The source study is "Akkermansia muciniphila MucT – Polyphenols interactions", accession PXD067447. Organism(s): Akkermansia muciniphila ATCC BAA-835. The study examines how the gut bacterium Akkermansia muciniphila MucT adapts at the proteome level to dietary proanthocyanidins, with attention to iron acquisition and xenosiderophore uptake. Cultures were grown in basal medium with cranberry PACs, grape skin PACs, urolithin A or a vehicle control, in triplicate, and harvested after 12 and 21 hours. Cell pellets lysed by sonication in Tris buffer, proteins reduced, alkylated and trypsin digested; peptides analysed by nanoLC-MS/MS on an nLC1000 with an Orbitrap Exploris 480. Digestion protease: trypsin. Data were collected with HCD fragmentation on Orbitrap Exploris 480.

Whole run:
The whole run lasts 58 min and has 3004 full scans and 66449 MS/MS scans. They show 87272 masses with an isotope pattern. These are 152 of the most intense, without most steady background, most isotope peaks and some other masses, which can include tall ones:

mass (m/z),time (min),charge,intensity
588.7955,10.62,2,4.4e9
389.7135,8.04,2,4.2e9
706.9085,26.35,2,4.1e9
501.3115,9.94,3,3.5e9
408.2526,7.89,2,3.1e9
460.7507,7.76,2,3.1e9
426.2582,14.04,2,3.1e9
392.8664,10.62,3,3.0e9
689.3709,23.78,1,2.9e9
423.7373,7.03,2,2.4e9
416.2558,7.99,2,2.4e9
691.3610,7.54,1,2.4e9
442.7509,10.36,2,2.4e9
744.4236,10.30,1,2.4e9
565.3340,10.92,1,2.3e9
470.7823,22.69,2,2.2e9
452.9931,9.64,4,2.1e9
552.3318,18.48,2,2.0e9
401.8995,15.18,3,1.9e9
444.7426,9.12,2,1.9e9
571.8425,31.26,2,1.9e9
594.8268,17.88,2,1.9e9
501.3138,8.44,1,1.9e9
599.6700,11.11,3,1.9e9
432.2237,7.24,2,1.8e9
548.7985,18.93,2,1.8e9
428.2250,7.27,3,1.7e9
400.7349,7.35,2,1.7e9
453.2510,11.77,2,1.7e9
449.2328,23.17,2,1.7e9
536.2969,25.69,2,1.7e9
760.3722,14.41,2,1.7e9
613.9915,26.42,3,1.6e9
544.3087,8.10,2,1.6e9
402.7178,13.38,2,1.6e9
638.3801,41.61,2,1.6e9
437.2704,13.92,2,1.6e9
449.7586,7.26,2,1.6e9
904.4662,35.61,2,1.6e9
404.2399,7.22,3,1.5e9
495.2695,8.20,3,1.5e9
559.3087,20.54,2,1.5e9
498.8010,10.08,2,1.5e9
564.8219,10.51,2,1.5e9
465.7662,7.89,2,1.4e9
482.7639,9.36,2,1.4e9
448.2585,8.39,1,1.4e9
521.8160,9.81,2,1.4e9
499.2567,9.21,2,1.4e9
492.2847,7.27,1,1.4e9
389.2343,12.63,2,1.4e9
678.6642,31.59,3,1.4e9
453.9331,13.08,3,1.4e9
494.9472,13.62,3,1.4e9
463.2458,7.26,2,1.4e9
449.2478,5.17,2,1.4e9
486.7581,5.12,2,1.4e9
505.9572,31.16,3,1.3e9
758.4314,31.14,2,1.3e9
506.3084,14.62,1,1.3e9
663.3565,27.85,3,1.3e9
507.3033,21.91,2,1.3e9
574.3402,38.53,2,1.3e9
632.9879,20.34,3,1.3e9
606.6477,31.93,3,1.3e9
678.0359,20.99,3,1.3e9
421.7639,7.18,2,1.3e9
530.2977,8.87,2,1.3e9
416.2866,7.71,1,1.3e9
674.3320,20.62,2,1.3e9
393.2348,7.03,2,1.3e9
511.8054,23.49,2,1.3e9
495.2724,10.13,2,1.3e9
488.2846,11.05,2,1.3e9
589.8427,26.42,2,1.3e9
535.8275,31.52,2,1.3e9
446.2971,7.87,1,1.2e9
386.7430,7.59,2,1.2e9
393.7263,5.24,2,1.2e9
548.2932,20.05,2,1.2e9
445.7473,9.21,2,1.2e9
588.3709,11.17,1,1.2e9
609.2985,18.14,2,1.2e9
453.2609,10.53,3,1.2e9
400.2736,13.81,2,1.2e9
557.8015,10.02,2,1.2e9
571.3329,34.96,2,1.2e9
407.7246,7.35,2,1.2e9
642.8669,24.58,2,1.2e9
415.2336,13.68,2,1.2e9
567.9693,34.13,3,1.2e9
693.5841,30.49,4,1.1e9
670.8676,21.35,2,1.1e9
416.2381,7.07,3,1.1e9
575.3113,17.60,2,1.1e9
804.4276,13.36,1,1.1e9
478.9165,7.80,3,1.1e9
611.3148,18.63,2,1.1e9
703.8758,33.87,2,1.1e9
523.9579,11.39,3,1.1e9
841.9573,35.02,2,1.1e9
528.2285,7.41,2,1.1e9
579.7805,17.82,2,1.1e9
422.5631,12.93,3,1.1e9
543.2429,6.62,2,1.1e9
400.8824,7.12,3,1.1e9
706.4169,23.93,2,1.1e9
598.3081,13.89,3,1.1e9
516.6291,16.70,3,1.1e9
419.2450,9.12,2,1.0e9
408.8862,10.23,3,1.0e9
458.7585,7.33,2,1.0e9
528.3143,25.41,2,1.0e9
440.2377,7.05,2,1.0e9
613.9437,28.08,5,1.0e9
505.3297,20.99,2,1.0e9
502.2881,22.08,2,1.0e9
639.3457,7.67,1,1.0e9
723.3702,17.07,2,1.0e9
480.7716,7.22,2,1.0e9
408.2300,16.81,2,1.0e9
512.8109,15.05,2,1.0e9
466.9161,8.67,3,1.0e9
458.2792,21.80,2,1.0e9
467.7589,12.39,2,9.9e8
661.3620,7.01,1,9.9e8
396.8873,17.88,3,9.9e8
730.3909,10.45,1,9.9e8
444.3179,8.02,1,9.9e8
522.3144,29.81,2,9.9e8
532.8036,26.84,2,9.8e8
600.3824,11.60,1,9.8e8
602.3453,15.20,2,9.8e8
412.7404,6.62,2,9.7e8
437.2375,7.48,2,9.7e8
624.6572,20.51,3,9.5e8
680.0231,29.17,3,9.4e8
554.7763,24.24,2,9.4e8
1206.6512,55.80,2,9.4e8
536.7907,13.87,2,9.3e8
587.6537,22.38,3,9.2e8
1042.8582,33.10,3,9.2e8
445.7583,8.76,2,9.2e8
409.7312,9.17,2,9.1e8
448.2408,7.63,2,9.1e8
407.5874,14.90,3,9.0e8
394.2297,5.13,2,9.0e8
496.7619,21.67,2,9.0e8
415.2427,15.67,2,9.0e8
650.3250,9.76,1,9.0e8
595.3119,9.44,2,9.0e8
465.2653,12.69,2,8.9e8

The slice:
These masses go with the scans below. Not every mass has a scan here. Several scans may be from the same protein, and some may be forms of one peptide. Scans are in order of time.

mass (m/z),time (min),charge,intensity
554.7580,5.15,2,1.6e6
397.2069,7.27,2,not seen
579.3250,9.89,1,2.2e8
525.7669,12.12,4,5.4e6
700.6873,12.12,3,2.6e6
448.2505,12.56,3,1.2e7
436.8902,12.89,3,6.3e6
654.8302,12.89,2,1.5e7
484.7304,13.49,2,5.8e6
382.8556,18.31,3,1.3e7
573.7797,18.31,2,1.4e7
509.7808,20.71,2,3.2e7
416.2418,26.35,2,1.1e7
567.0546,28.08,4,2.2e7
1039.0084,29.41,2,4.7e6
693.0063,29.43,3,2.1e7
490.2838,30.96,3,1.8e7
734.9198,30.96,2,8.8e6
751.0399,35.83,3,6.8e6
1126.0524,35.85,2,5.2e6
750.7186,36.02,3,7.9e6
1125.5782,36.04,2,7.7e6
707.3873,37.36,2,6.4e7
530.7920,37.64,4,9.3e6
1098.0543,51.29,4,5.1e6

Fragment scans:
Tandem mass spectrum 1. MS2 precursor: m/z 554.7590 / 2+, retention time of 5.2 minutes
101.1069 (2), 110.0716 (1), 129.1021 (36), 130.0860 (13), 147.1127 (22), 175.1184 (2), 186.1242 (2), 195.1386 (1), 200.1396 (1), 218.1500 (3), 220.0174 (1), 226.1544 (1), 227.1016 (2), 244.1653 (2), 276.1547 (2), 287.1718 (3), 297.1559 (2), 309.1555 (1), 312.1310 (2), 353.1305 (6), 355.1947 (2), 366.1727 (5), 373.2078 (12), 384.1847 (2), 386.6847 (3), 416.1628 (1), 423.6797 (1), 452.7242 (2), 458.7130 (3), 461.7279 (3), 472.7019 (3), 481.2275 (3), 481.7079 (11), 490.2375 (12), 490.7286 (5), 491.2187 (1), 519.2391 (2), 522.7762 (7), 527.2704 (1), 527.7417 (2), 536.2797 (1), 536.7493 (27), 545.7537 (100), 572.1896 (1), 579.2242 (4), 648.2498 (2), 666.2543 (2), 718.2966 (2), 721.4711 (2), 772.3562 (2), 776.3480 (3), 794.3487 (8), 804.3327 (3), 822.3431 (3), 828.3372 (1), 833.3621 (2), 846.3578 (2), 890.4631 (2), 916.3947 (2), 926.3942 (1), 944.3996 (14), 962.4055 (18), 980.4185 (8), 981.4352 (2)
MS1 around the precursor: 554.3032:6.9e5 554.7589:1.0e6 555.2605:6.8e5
Identified fragments: -
Top candidate: unassigned

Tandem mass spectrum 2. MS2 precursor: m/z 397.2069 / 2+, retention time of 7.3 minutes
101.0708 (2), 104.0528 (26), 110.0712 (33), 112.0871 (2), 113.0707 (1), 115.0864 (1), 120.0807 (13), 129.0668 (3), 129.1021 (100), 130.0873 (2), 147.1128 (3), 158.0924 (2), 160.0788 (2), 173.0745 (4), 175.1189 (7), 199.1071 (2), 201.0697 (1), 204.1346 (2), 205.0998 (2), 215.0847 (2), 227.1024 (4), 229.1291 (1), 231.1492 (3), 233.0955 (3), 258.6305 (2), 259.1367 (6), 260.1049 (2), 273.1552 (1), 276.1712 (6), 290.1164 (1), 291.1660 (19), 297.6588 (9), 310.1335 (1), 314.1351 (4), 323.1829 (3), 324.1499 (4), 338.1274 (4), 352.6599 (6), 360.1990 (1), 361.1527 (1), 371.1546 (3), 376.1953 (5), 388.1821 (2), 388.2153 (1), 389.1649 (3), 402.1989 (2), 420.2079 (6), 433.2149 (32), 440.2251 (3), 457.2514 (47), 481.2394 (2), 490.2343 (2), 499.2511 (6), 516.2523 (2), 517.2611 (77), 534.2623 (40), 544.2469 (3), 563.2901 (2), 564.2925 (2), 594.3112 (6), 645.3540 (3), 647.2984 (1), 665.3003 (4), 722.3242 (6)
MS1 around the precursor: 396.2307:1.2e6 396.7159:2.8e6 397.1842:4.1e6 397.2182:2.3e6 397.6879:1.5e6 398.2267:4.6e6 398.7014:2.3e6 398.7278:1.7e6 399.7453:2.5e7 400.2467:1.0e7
Identified fragments: 147.1128: y1+, 204.1346: y2+, 291.1660: y3+, 647.2984: b7+, 324.1499: b7++, 129.1021: y1-H2O+, 130.0873: y1-NH3+, 273.1552: y3-H2O+
Top candidate: TGSEKSGK [fairly confident]
Source protein: Uncharacterized protein (CXT95_08685, A0AAX0WKE0)

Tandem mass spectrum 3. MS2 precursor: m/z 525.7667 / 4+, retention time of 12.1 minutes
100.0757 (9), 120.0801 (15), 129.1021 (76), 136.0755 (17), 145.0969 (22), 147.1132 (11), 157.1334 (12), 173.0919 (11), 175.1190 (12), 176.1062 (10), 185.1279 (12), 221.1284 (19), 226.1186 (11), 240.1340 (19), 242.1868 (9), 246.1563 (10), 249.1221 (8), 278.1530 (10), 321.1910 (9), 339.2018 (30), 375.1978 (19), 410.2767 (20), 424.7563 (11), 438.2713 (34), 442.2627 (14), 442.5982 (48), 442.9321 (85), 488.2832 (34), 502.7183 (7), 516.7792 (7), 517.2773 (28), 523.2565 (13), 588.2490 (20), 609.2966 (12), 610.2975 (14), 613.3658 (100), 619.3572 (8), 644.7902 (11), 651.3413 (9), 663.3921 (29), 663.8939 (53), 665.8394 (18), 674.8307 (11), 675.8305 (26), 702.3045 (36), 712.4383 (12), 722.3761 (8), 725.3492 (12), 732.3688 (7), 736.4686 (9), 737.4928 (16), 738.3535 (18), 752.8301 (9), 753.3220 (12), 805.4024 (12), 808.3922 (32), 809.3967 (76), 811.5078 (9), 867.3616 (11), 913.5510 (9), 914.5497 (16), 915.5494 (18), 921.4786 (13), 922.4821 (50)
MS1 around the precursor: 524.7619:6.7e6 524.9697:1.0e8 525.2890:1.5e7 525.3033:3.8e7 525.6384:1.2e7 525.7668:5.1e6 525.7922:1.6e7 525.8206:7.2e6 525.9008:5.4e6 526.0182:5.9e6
Identified fragments: 175.1190: y1+, 246.1563: y2+, 375.1978: y3+, 488.2832: y4+, 651.3413: y5+, 674.8307: b13++, 725.3492: b14++, 609.2966: b12-NH3++, 665.8394: b13-H2O++, 120.0801: imm(F), 136.0755: imm(Y)
Top candidate: SGKFESRKDAAGNTYLEAR [fairly confident]
Source protein: Organic solvent tolerance protein OstA-like protein (Amuc_1439, B2UKY8)

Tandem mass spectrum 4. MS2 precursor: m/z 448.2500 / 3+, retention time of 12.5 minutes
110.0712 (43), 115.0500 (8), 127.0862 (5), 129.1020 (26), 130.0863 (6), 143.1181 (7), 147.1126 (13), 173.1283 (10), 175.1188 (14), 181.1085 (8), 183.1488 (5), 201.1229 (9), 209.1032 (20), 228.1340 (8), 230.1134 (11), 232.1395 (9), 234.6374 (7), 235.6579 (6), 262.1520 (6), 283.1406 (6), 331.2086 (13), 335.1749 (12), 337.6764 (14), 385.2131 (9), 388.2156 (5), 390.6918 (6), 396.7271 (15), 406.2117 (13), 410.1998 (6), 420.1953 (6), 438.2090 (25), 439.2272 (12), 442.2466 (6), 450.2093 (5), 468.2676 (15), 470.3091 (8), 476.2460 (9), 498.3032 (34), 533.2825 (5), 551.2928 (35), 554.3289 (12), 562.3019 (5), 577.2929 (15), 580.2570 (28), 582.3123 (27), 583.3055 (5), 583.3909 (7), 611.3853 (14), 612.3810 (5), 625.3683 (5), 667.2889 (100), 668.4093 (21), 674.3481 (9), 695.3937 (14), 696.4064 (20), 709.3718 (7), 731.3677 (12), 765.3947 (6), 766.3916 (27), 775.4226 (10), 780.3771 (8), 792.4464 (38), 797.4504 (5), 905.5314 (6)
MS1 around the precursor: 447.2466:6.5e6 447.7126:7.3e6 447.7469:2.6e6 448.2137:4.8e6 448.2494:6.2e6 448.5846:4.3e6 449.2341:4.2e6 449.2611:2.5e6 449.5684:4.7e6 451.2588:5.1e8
Identified fragments: 175.1188: y1+, 232.1395: y2+, 331.2086: y3+, 468.2676: y4+, 234.6374: y4++, 582.3123: y5+, 695.3937: y6+, 792.4464: y7+, 396.7271: y7++, 905.5314: y8+, 209.1032: b2+, 438.2090: b4+, 551.2928: b5+, 775.4226: y7-NH3+, 388.2156: y7-NH3++, 420.1953: b4-H2O+, 533.2825: b5-H2O+, 181.1085: a2+, 442.2466: parent-H2O+++, 110.0712: imm(H)
Top candidate: HATQLPLNHVGR [confident]
Source protein: Sulfate adenylyltransferase subunit 1 (cysN, B2URN7)
Looks chimeric with: VRELLGPTNSQK, 3+, precursor 447.92. Ions: 147.1126: y1+, 476.2460: y4+, 498.3032: b4+, 577.2929: y5+, 611.3853: b5+, 668.4093: b6+, 674.3481: y6+, 731.3677: y7+

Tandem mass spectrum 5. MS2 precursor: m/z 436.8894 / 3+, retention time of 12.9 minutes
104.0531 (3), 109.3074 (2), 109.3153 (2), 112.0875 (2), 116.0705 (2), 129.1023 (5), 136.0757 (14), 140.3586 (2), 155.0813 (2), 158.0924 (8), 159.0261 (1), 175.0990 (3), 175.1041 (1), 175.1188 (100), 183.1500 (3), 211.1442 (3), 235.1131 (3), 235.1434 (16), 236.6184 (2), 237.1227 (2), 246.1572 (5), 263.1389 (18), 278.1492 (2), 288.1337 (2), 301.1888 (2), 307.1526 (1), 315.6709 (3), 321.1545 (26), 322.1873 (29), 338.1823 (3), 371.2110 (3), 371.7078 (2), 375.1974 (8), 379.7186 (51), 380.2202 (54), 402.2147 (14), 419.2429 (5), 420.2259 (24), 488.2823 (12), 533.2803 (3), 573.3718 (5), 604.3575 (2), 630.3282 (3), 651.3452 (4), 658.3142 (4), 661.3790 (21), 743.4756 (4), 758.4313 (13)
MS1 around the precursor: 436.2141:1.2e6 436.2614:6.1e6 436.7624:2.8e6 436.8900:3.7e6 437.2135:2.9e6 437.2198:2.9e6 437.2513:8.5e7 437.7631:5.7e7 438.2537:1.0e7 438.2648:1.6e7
Compared with scan 3, the neutral mass is about 791.39 Da lighter. Shared peaks include scan 3's y1+, y2+, y3+, y4+ and y5+.
Identified fragments: 175.1188: y1+, 246.1572: y2+, 375.1974: y3+, 488.2823: y4+, 651.3452: y5+, 658.3142: b7+, 158.0924: y1-NH3+, 112.0875: imm(R-NH3), 136.0757: imm(Y)
Top candidate: KDAAGNTYLEAR [confident]
Source protein: Organic solvent tolerance protein OstA-like protein (Amuc_1439, B2UKY8)
Looks chimeric with: LPGFRPGK, 2+, precursor 436.26. Ions: 211.1442: b2+, 301.1888: y3+, 604.3575: y5+, 661.3790: y6+, 758.4313: y7+

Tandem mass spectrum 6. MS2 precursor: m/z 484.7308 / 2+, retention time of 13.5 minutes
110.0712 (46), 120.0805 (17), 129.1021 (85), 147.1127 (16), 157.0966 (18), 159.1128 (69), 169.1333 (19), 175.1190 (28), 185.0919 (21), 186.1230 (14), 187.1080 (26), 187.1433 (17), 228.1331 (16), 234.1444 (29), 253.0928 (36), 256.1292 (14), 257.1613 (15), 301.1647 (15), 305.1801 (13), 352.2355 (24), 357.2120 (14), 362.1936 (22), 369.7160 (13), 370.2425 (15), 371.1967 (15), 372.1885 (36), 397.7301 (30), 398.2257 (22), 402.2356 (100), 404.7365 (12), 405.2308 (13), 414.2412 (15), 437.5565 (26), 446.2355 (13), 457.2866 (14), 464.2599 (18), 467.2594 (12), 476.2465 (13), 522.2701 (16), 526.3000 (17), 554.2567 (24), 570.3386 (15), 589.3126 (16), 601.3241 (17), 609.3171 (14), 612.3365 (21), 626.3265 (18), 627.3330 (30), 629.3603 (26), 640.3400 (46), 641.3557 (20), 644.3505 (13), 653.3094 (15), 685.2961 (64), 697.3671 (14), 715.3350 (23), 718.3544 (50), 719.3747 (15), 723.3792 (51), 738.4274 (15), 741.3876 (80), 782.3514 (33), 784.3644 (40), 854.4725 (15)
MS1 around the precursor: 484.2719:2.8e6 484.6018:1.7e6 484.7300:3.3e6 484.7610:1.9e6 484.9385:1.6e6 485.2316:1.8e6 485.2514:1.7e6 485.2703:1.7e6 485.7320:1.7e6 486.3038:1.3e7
Identified fragments: 175.1190: y1+, 554.2567: y4+, 685.2961: y5+, 784.3644: y6+, 185.0919: b2+, 157.0966: a2+
Top candidate: SPVMYESR [fairly confident]
Source protein: Organic solvent tolerance protein OstA-like protein (Amuc_1439, B2UKY8)

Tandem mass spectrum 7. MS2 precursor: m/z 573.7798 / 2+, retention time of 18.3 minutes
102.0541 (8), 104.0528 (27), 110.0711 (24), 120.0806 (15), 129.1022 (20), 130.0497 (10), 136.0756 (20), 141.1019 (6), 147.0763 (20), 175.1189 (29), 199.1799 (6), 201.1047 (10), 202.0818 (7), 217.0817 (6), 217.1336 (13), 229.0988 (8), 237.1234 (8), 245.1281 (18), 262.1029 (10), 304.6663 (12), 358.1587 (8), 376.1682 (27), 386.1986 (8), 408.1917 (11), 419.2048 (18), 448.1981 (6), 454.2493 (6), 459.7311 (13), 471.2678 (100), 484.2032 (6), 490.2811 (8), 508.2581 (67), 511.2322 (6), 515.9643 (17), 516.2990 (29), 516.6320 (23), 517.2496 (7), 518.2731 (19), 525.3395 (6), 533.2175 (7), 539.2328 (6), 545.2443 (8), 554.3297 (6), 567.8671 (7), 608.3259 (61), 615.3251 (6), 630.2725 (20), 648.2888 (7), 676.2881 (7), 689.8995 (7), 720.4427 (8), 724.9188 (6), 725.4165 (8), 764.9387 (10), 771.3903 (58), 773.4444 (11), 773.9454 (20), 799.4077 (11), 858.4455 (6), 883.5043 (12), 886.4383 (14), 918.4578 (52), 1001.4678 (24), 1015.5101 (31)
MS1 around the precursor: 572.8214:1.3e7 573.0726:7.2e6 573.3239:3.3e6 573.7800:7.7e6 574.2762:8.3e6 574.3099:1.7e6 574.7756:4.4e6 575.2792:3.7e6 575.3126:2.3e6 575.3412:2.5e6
Identified fragments: 175.1189: y1+, 471.2678: y4+, 608.3259: y5+, 304.6663: y5++, 771.3903: y6+, 386.1986: y6++, 918.4578: y7+, 459.7311: y7++, 1015.5101: y8+, 508.2581: y8++, 229.0988: b2+, 376.1682: b3+, 539.2328: b4+, 676.2881: b5+, 358.1587: b3-H2O+, 201.1047: a2+, 217.1336: PF-CO internal, 245.1281: PF internal, 408.1917: PFY internal, 448.1981: FYH internal, 104.0528: imm(M), 110.0711: imm(H), 120.0806: imm(F), 136.0756: imm(Y)
Top candidate: MPFYHPAQR [confident]
Source protein: 3D domain protein (Amuc_0550, B2UP18)
Looks chimeric with: DFRVPPSSDQ, 2+, precursor 574.27. Ions: 147.0763: y1+, 262.1029: y2+, 419.2048: b3+, 518.2731: b4+, 533.2175: y5+, 615.3251: b5+, 630.2725: y6+, 799.4077: b7+, 886.4383: b8+, 1001.4678: b9+

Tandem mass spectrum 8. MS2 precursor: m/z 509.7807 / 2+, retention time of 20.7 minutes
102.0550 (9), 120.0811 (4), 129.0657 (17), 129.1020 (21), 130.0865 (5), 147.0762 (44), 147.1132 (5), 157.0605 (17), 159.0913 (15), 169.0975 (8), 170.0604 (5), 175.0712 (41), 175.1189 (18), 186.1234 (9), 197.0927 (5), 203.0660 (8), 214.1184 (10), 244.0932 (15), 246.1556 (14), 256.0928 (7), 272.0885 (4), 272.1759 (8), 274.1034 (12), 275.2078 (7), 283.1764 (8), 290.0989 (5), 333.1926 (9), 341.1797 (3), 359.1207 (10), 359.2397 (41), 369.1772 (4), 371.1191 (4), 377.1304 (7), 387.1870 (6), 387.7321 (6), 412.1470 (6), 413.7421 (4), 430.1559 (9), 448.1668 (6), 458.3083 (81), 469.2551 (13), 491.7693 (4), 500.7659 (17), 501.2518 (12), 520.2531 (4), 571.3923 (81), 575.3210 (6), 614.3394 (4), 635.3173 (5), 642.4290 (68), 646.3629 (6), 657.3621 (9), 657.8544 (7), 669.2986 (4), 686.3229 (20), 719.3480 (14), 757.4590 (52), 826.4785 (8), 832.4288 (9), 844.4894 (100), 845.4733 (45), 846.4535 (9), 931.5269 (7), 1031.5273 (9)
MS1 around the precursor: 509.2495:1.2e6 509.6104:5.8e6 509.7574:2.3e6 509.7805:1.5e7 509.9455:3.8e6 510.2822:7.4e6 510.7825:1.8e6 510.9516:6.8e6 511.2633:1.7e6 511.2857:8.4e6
Identified fragments: 175.1189: y1+, 246.1556: y2+, 359.2397: y3+, 458.3083: y4+, 571.3923: y5+, 642.4290: y6+, 757.4590: y7+, 844.4894: y8+, 931.5269: y9+, 175.0712: b2+, 377.1304: b4+, 448.1668: b5+, 826.4785: y8-H2O+, 413.7421: y8-H2O++, 157.0605: b2-H2O+, 244.0932: b3-H2O+, 359.1207: b4-H2O+, 430.1559: b5-H2O+, 147.0762: a2+, 203.0660: SD internal, 256.0928: SDA-H2O internal, 272.0885: SSD-H2O internal, 274.1034: SDA internal, 290.0989: SSD internal, 387.1870: SDAL internal
Top candidate: SSSDALVLAR [confident]
Source protein: 3D domain protein (Amuc_0550, B2UP18)

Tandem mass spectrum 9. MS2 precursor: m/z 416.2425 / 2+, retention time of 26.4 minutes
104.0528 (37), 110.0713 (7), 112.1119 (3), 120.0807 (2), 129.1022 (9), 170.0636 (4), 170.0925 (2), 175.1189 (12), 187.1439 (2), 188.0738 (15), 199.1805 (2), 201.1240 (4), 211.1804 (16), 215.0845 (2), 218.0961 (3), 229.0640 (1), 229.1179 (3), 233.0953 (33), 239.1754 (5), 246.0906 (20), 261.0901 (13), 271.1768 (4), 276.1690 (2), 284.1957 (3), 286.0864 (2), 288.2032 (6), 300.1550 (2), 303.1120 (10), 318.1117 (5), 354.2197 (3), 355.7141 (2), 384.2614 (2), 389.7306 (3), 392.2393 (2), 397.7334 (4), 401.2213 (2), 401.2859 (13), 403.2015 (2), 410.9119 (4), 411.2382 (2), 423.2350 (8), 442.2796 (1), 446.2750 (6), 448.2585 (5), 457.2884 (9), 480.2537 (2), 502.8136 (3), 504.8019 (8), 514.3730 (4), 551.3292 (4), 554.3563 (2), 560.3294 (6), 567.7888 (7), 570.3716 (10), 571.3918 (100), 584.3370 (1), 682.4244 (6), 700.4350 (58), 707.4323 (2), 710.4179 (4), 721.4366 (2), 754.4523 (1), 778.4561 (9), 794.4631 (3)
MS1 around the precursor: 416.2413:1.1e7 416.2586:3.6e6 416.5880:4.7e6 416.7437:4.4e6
Identified fragments: 175.1189: y1+, 288.2032: y2+, 401.2859: y3+, 514.3730: y4+, 571.3918: y5+, 700.4350: y6+, 261.0901: b2+, 318.1117: b3+, 271.1768: y2-NH3+, 384.2614: y3-NH3+, 682.4244: y6-H2O+, 233.0953: a2+, 284.1957: GLI internal, 300.1550: EGL internal, 104.0528: imm(M)
Top candidate: MEGLILR [fairly confident]; MEGILLR [doubtful]
Source protein: Organic solvent tolerance protein OstA-like protein (Amuc_1439, B2UKY8)

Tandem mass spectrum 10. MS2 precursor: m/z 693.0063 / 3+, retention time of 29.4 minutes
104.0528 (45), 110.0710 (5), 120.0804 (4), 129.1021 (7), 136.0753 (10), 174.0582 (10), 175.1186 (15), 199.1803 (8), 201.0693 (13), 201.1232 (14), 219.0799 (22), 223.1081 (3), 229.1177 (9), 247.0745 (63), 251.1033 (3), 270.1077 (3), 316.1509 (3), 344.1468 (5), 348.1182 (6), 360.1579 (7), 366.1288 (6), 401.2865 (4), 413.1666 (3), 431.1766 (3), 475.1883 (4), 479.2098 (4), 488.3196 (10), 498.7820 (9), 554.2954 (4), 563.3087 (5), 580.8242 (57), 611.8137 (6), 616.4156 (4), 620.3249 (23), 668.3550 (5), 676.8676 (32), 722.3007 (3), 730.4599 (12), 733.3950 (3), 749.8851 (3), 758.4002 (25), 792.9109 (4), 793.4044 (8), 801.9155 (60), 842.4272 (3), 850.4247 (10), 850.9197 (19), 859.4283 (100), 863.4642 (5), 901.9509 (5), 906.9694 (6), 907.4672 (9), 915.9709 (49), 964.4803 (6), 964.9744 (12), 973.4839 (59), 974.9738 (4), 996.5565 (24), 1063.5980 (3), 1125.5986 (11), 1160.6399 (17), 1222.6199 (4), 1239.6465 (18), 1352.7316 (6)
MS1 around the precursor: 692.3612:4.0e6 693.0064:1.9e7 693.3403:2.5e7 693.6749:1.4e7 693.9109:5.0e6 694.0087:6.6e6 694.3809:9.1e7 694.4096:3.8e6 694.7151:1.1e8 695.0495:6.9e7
Identified fragments: 175.1186: y1+, 401.2865: y3+, 488.3196: y4+, 616.4156: y5+, 730.4599: y6+, 996.5565: y8+, 498.7820: y8++, 1125.5986: y9+, 563.3087: y9++, 1239.6465: y10+, 620.3249: y10++, 1352.7316: y11+, 676.8676: y11++, 758.4002: y12++, 801.9155: y13++, 859.4283: y14++, 915.9709: y15++, 973.4839: y16++, 247.0745: b2+, 360.1579: b3+, 475.1883: b4+, 554.2954: y9-H2O++, 1222.6199: y10-NH3+, 611.8137: y10-NH3++, 668.3550: y11-NH3++, 749.8851: y12-NH3++, 792.9109: y13-H2O++, 793.4044: y13-NH3++, 850.4247: y14-H2O++, 850.9197: y14-NH3++, 906.9694: y15-H2O++, 907.4672: y15-NH3++, 964.4803: y16-H2O++, 964.9744: y16-NH3++, 722.3007: b12-H2O++, 219.0799: a2+, 201.1232: SL internal, 223.1081: SY-CO internal, 229.1177: DI internal, 251.1033: SY internal, 316.1509: IDS internal, 344.1468: DID internal, 348.1182: DSY-H2O internal, 366.1288: DSY internal, 431.1766: DIDS internal, 479.2098: IDSY internal, 104.0528: imm(M), 110.0710: imm(H), 136.0753: imm(Y)
Top candidate: MDIDSYLNEHENKSLLR [confident]
Source protein: Sulfate adenylyltransferase subunit 1 (cysN, B2URN7)

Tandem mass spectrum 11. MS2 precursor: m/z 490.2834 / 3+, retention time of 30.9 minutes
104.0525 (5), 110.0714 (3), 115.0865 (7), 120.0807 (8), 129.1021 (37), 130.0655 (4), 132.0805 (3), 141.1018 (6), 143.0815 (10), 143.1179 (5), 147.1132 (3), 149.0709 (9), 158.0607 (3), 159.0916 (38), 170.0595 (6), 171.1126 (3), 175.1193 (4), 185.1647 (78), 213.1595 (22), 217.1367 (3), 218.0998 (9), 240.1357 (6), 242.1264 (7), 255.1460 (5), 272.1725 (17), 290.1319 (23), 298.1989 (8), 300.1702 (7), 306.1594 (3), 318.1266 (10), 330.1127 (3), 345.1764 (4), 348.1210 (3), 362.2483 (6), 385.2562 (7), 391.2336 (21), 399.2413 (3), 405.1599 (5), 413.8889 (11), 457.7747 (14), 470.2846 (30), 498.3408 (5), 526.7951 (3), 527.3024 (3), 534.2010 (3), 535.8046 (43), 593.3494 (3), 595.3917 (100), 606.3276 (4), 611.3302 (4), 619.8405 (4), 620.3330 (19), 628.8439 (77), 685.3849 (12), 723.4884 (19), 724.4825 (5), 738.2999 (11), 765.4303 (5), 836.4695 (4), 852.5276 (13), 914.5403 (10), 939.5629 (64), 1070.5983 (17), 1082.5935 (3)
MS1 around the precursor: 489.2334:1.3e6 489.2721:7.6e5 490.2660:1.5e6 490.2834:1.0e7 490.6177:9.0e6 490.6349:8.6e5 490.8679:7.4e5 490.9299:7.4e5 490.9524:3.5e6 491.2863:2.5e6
Identified fragments: 175.1193: y1+, 272.1725: y2+, 385.2562: y3+, 498.3408: y4+, 595.3917: y5+, 298.1989: y5++, 723.4884: y6+, 362.2483: y6++, 852.5276: y7+, 939.5629: y8+, 470.2846: y8++, 1070.5983: y9+, 535.8046: y9++, 628.8439: y10++, 685.3849: y11++, 213.1595: b2+, 399.2413: b3+, 255.1460: y2-NH3+, 526.7951: y9-H2O++, 619.8405: y10-H2O++, 620.3330: y10-NH3++, 185.1647: a2+, 290.1319: WM-CO internal, 300.1702: IW internal, 318.1266: WM internal, 330.1127: MSE-H2O internal, 345.1764: SEK internal, 348.1210: MSE internal, 405.1599: WMS internal, 534.2010: WMSE internal, 104.0525: imm(M), 159.0916: imm(W)
Top candidate: VIWMSEKPLLPR [confident]
Source protein: Sulfate adenylyltransferase subunit 1 (cysN, B2URN7)

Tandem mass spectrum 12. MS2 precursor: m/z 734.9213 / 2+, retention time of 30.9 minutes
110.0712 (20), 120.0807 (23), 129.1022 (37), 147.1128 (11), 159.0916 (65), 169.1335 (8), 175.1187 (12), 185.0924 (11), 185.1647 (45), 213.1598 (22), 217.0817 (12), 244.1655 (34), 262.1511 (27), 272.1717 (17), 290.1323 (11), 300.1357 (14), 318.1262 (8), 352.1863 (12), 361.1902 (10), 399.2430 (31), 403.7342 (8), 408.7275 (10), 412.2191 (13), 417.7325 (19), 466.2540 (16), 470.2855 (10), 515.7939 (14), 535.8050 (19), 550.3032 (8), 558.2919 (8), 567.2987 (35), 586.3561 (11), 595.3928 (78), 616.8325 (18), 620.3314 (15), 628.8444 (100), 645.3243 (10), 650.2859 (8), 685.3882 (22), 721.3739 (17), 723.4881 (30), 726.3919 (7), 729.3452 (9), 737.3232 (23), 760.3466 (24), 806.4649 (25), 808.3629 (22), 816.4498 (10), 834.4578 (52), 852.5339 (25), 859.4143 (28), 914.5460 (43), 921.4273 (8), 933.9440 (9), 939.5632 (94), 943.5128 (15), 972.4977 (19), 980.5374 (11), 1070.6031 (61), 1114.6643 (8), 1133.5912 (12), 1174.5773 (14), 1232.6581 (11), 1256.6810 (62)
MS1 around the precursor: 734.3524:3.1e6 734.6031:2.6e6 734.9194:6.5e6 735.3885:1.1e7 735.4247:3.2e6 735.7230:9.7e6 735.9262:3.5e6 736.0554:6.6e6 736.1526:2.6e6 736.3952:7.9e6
Same neutral mass as scan 11, in a different charge state and at about the same time. Recurring here: scan 11's y6+, y7+, y8+, y8++, y9+, y9++, y10++ and y11++.
Identified fragments: 175.1187: y1+, 272.1717: y2+, 595.3928: y5+, 723.4881: y6+, 852.5339: y7+, 939.5632: y8+, 470.2855: y8++, 1070.6031: y9+, 535.8050: y9++, 1256.6810: y10+, 628.8444: y10++, 685.3882: y11++, 213.1598: b2+, 399.2430: b3+, 620.3314: y10-NH3++, 185.1647: a2+, 217.0817: SE internal, 290.1323: WM-CO internal, 318.1262: WM internal, 159.0916: imm(W)
Top candidate: VIWMSEKPLLPR [confident]
Source protein: Sulfate adenylyltransferase subunit 1 (cysN, B2URN7)
Looks chimeric with: EAHRLNIPVCVLVDTNADPK, 3+, precursor 735.39. Ions: 147.1128: y1+, 244.1655: y2+, 645.3243: y6+, 721.3739: b6+, 760.3466: y7+, 834.4578: b7+, 859.4143: y8+, 972.4977: y9+, 1133.5912: b10+, 1174.5773: y11+, 1232.6581: b11+

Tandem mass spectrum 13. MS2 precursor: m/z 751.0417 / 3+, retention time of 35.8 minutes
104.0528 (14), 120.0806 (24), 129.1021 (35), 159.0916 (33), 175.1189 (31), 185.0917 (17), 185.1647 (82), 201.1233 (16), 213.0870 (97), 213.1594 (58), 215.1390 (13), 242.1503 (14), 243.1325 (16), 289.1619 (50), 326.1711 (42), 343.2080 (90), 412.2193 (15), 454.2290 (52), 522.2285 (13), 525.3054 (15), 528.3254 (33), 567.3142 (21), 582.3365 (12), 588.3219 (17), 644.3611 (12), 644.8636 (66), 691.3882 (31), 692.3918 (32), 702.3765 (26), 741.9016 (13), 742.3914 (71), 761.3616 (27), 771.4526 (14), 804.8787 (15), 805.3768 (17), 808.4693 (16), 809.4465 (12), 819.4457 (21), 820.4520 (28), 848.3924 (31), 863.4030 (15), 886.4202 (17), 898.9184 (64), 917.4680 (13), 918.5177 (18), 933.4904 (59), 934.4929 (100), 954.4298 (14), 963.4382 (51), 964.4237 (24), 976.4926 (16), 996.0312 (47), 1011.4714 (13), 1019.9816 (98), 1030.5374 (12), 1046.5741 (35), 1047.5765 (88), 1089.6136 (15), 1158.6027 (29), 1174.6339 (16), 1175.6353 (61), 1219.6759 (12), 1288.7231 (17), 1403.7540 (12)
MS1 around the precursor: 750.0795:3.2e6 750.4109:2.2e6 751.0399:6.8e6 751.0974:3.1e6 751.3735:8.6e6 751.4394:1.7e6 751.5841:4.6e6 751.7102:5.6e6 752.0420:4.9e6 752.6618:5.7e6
Identified fragments: 175.1189: y1+, 289.1619: y2+, 886.4202: y6+, 761.3616: y11++, 804.8787: y12++, 848.3924: y13++, 898.9184: y14++, 963.4382: y15++, 1019.9816: y16++, 213.1594: b2+, 954.4298: y15-H2O++, 1011.4714: y16-NH3++, 809.4465: b8-H2O+, 185.1647: a2+, 120.0806: imm(F), 805.3768: y12++ iso1
Top candidate: IVLETSSPLFYDYYRDNR [confident]
Source protein: Sulfate adenylyltransferase subunit 1 (cysN, B2URN7)

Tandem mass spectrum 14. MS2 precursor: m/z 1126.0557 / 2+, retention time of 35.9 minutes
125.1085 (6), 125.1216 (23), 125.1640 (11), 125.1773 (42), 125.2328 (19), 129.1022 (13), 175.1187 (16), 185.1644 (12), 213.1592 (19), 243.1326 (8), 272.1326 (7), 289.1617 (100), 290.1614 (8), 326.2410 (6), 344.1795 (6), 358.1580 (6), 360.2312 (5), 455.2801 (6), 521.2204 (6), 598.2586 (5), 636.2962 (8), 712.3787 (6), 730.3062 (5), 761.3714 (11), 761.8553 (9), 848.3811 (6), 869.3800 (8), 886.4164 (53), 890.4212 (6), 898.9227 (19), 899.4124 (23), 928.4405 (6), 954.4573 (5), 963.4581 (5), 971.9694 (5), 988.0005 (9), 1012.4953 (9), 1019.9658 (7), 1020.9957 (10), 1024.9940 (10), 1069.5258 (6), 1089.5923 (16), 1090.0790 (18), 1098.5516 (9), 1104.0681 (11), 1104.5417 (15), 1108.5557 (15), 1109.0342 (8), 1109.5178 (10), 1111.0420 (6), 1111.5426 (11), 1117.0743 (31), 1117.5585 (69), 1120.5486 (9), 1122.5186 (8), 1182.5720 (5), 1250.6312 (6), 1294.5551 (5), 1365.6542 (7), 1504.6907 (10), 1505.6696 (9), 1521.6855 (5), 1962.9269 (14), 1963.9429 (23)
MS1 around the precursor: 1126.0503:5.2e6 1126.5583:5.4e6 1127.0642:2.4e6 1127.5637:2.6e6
Same neutral mass as scan 13, in a different charge state and at about the same time. The peaks in common include that scan's b2+, y1+, y2+, y6+, y11++, y13++, y14++ and y16++.
Identified fragments: 175.1187: y1+, 289.1617: y2+, 886.4164: y6+, 1521.6855: y11+, 761.3714: y11++, 848.3811: y13++, 898.9227: y14++, 1019.9658: y16++, 1069.5258: y17++, 213.1592: b2+, 326.2410: b3+, 455.2801: b4+, 1962.9269: b16+, 272.1326: y2-NH3+, 869.3800: y6-NH3+, 1294.5551: y9-NH3+, 1504.6907: y11-NH3+, 712.3787: b7-H2O+, 185.1644: a2+, 1117.5585: parent-NH3++, 243.1326: LE internal, 344.1795: LET internal, 598.2586: DYYR internal, 1963.9429: b16+ iso1
Top candidate: IVLETSSPLFYDYYRDNR [confident]
Source protein: Sulfate adenylyltransferase subunit 1 (cysN, B2URN7)

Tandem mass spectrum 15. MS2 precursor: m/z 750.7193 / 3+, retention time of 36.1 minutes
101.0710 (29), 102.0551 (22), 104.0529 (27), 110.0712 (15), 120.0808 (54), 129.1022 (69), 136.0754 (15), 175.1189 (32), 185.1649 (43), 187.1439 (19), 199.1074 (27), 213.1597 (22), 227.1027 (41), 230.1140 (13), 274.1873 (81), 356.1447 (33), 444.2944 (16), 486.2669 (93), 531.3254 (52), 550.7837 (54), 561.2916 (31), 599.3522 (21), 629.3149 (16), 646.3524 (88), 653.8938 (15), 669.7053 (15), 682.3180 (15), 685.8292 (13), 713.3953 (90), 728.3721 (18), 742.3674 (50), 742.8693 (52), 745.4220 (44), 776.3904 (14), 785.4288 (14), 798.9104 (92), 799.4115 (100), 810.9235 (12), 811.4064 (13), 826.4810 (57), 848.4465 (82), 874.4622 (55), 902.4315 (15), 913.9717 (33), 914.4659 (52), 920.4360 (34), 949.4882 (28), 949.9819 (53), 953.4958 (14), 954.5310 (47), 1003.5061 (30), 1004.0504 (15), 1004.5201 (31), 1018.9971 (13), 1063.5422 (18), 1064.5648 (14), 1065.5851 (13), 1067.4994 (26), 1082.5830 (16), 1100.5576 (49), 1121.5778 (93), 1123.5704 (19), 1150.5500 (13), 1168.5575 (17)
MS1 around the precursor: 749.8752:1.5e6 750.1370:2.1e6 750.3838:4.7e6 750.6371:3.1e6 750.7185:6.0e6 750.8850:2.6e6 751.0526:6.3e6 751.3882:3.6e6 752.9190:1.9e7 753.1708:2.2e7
Identified fragments: 175.1189: y1+, 274.1873: y2+, 486.2669: y4+, 599.3522: y5+, 713.3953: y6+, 826.4810: y7+, 954.5310: y8+, 1082.5830: y9+, 811.4064: y14++, 629.3149: b5+, 776.3904: b6+, 920.4360: b8+, 1067.4994: b9+, 1168.5575: b10+, 1065.5851: y9-NH3+, 902.4315: b8-H2O+, 1150.5500: b10-H2O+, 101.0710: imm(Q), 102.0551: imm(E), 120.0808: imm(F)
Top candidate: KIEEEFGSFTQQLNIPDVR [confident]
Source protein: Sulfate adenylyltransferase subunit 1 (cysN, B2URN7)

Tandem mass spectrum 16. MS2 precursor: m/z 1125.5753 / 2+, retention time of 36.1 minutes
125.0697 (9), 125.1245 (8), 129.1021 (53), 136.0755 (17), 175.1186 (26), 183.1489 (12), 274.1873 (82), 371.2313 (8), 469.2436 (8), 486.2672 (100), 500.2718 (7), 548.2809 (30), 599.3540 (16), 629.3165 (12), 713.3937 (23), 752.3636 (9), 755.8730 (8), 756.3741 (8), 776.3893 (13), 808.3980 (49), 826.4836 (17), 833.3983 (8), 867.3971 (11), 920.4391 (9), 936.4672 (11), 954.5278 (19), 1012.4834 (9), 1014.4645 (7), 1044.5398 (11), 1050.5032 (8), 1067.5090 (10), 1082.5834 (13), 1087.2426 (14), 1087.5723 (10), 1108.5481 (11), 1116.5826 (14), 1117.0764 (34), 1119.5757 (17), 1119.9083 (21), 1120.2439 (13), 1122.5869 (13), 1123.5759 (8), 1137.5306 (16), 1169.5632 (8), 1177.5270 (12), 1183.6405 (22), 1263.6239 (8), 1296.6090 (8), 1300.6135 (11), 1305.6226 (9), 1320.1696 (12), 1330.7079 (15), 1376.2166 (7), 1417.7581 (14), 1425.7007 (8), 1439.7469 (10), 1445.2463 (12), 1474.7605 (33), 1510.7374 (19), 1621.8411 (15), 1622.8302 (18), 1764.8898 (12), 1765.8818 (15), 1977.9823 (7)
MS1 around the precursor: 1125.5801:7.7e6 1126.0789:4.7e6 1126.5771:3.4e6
Same neutral mass as scan 15, at another charge and at about the same time. Recurring here: that scan's y1+, y2+, y4+, y5+, y6+, y7+, y8+ and y9+.
Identified fragments: 175.1186: y1+, 274.1873: y2+, 486.2672: y4+, 599.3540: y5+, 713.3937: y6+, 826.4836: y7+, 954.5278: y8+, 1082.5834: y9+, 1183.6405: y10+, 1330.7079: y11+, 1417.7581: y12+, 1474.7605: y13+, 1621.8411: y14+, 371.2313: b3+, 500.2718: b4+, 629.3165: b5+, 776.3893: b6+, 833.3983: b7+, 920.4391: b8+, 1067.5090: b9+, 1296.6090: b11+, 1764.8898: b15+, 469.2436: y4-NH3+, 1116.5826: parent-H2O++, 1117.0764: parent-NH3++, 1765.8818: b15+ iso1
Top candidate: KIEEEFGSFTQQLNIPDVR [confident]
Source protein: Sulfate adenylyltransferase subunit 1 (cysN, B2URN7)

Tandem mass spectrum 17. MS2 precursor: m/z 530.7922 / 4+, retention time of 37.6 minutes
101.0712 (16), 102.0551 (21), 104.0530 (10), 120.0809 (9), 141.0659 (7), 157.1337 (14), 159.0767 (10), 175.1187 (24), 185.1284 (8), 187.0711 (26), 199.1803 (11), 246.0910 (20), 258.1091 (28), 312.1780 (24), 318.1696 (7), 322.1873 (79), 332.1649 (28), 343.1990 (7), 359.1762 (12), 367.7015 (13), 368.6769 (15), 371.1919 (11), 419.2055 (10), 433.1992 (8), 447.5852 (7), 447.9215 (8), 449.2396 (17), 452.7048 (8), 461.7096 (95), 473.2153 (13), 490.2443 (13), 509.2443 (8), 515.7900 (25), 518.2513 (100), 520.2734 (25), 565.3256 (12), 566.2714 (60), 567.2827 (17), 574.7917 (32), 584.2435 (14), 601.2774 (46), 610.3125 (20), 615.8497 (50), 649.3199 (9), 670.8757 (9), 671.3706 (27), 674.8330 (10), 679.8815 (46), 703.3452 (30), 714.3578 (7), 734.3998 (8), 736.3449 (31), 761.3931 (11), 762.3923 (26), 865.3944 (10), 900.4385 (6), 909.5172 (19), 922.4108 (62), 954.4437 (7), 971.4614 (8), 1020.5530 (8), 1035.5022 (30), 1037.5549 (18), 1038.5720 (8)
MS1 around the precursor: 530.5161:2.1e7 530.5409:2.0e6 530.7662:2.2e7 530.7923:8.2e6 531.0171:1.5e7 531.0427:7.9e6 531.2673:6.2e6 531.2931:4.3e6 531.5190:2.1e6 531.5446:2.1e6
Identified fragments: 175.1187: y1+, 322.1873: y2+, 761.3931: y6+, 515.7900: y8++, 565.3256: y9++, 615.8497: y10++, 679.8815: y11++, 419.2055: b3+, 566.2714: b4+, 332.1649: b5++, 762.3923: b6+, 670.8757: y11-H2O++, 671.3706: b11-H2O++, 734.3998: a6+, 101.0712: imm(Q), 120.0809: imm(F)
Top candidate: DFRFPVQTVIRPNLDFR [confident]
Source protein: Sulfate adenylyltransferase subunit 1 (cysN, B2URN7)
Looks chimeric with: MNINQLGEAILGESEAHHR, 4+, precursor 530.51. Ions: 246.0910: b2+, 312.1780: y2+, 359.1762: b3+, 449.2396: y3+, 473.2153: b4+, 520.2734: y4+, 601.2774: b5+, 649.3199: y5+, 714.3578: b6+, 736.3449: y6+, 865.3944: y7+, 922.4108: y8+, 971.4614: b9+, 1035.5022: y9+

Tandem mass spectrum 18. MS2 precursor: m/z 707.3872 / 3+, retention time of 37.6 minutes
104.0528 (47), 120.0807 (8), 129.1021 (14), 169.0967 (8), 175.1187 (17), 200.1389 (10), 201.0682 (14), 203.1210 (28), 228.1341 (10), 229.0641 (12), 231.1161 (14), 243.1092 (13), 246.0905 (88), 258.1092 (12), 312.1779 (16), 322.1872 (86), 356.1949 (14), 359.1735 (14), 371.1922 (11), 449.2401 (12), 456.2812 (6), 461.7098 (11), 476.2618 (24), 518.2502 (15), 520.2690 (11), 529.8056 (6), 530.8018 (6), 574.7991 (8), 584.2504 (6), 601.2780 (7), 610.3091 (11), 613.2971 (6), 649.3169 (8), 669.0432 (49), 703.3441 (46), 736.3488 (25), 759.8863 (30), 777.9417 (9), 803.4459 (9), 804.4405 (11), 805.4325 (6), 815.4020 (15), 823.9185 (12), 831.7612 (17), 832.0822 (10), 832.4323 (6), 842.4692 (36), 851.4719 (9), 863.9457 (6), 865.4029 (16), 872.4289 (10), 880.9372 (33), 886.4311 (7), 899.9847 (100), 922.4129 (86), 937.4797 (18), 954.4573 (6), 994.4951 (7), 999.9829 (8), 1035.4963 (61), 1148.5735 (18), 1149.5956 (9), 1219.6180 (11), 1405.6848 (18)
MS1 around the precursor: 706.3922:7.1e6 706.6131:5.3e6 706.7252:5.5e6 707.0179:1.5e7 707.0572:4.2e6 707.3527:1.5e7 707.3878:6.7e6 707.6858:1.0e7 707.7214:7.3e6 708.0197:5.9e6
Identified fragments: 175.1187: y1+, 322.1872: y2+, 777.9417: y13++, 851.4719: y14++, 669.0432: y16+++, 842.4692: b14++, 899.9847: b15++, 120.0807: imm(F)
Top candidate: DFRFPVQTVIRPNLDFR [fairly confident]
Source protein: Sulfate adenylyltransferase subunit 1 (cysN, B2URN7)
Looks chimeric with: MNINQLGEAILGESEAHHR, 3+, precursor 707.02. Ions: 246.0905: b2+, 312.1779: y2+, 359.1735: b3+, 449.2401: y3+, 601.2780: b5+, 649.3169: y5+, 736.3488: y6+, 922.4129: y8+, 1035.4963: y9+, 1148.5735: y10+, 1219.6180: y11+, 1405.6848: y13+

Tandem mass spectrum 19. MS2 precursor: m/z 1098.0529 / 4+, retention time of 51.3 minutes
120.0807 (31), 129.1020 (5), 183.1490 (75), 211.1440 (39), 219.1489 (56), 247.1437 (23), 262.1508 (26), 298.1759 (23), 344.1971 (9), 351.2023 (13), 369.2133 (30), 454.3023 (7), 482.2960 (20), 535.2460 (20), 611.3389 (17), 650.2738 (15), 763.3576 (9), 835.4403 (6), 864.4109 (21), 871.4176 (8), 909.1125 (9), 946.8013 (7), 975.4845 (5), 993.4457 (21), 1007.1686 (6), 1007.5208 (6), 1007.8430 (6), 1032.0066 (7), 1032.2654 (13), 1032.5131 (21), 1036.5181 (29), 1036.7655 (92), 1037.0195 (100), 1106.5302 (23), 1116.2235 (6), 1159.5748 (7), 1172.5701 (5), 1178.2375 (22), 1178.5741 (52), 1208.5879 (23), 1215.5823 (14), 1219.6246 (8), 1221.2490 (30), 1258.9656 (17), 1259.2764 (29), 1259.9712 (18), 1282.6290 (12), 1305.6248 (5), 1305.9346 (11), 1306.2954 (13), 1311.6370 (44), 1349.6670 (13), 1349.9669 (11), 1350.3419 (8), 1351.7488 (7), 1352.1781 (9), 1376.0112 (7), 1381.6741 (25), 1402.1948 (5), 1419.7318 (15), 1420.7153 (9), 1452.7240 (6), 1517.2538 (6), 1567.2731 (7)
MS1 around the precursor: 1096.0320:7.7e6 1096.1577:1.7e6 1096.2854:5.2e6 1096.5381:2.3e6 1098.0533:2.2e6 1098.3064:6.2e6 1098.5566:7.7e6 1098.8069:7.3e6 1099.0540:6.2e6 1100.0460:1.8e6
Identified fragments: 262.1508: y2+, 535.2460: y5+, 650.2738: y6+, 763.3576: y7+, 864.4109: y8+, 993.4457: y9+, 1106.5302: y10+, 1219.6246: y11+, 1419.7318: y13+, 835.4403: y15++, 1208.5879: y21++, 1402.1948: y25++, 1452.7240: y26++, 1567.2731: y28++, 1116.2235: y30+++, 1178.2375: y32+++, 1221.2490: y33+++, 1282.6290: y35+++, 1311.6370: y36+++, 1036.5181: y38++++, 247.1437: b2+, 344.1971: b3+, 219.1489: a2+, 298.1759: PIS internal, 369.2133: PISA internal, 482.2960: PISAI internal, 611.3389: PISAIE internal, 120.0807: imm(F), 1036.7655: y38++++ iso1, 1037.0195: y38++++ iso2, 1178.5741: y32+++ iso1
Top candidate: FVPISAIEGENVTQTTGKTPWYQGDHLLSILETLDASDSR [confident]
Source protein: Sulfate adenylyltransferase subunit 1 (cysN, B2URN7)

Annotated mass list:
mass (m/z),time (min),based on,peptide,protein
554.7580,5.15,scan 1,unlabelled,-
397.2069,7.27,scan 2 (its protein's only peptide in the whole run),TGSEKSGK,Uncharacterized protein (A0AAX0WKE0) (rests on one peptide)
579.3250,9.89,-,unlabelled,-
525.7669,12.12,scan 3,SGKFESRKDAAGNTYLEAR,Organic solvent tolerance protein OstA-like protein (B2UKY8)
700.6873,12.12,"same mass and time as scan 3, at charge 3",SGKFESRKDAAGNTYLEAR,Organic solvent tolerance protein OstA-like protein (B2UKY8)
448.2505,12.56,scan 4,HATQLPLNHVGR,cysN
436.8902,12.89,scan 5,KDAAGNTYLEAR,Organic solvent tolerance protein OstA-like protein (B2UKY8)
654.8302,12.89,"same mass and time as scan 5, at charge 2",KDAAGNTYLEAR,Organic solvent tolerance protein OstA-like protein (B2UKY8)
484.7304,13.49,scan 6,SPVMYESR,Organic solvent tolerance protein OstA-like protein (B2UKY8)
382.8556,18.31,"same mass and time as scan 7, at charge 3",MPFYHPAQR,3D domain protein (B2UP18)
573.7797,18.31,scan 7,MPFYHPAQR,3D domain protein (B2UP18)
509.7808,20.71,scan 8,SSSDALVLAR,3D domain protein (B2UP18)
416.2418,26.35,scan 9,MEGLILR,Organic solvent tolerance protein OstA-like protein (B2UKY8)
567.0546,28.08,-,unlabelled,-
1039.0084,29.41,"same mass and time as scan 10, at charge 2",MDIDSYLNEHENKSLLR,cysN
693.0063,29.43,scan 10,MDIDSYLNEHENKSLLR,cysN
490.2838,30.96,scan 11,VIWMSEKPLLPR,cysN
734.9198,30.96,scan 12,VIWMSEKPLLPR,cysN
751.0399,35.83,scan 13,IVLETSSPLFYDYYRDNR,cysN
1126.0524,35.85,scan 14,IVLETSSPLFYDYYRDNR,cysN
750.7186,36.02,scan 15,KIEEEFGSFTQQLNIPDVR,cysN
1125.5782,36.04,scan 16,KIEEEFGSFTQQLNIPDVR,cysN
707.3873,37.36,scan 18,DFRFPVQTVIRPNLDFR,cysN
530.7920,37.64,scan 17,DFRFPVQTVIRPNLDFR,cysN
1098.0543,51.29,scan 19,FVPISAIEGENVTQTTGKTPWYQGDHLLSILETLDASDSR,cysN

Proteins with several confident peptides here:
- Scans 3, 5, 6 and 9: 4 peptides of Organic solvent tolerance protein OstA-like protein (Amuc_1439, B2UKY8). These scans cover residues 153-178 and 430-437 of its 795 residues.
- Scans 4, 10, 11, 12, 13, 14, 15, 16, 17, 18 and 19: 7 peptides of Sulfate adenylyltransferase subunit 1 (cysN, B2URN7). These scans cover residues 1-17, 171-229, 233-249, 329-340 and 372-401 of its 575 residues.
- Scans 7 and 8: 2 peptides of 3D domain protein (Amuc_0550, B2UP18). These scans cover residues 33-42 and 76-84 of its 223 residues.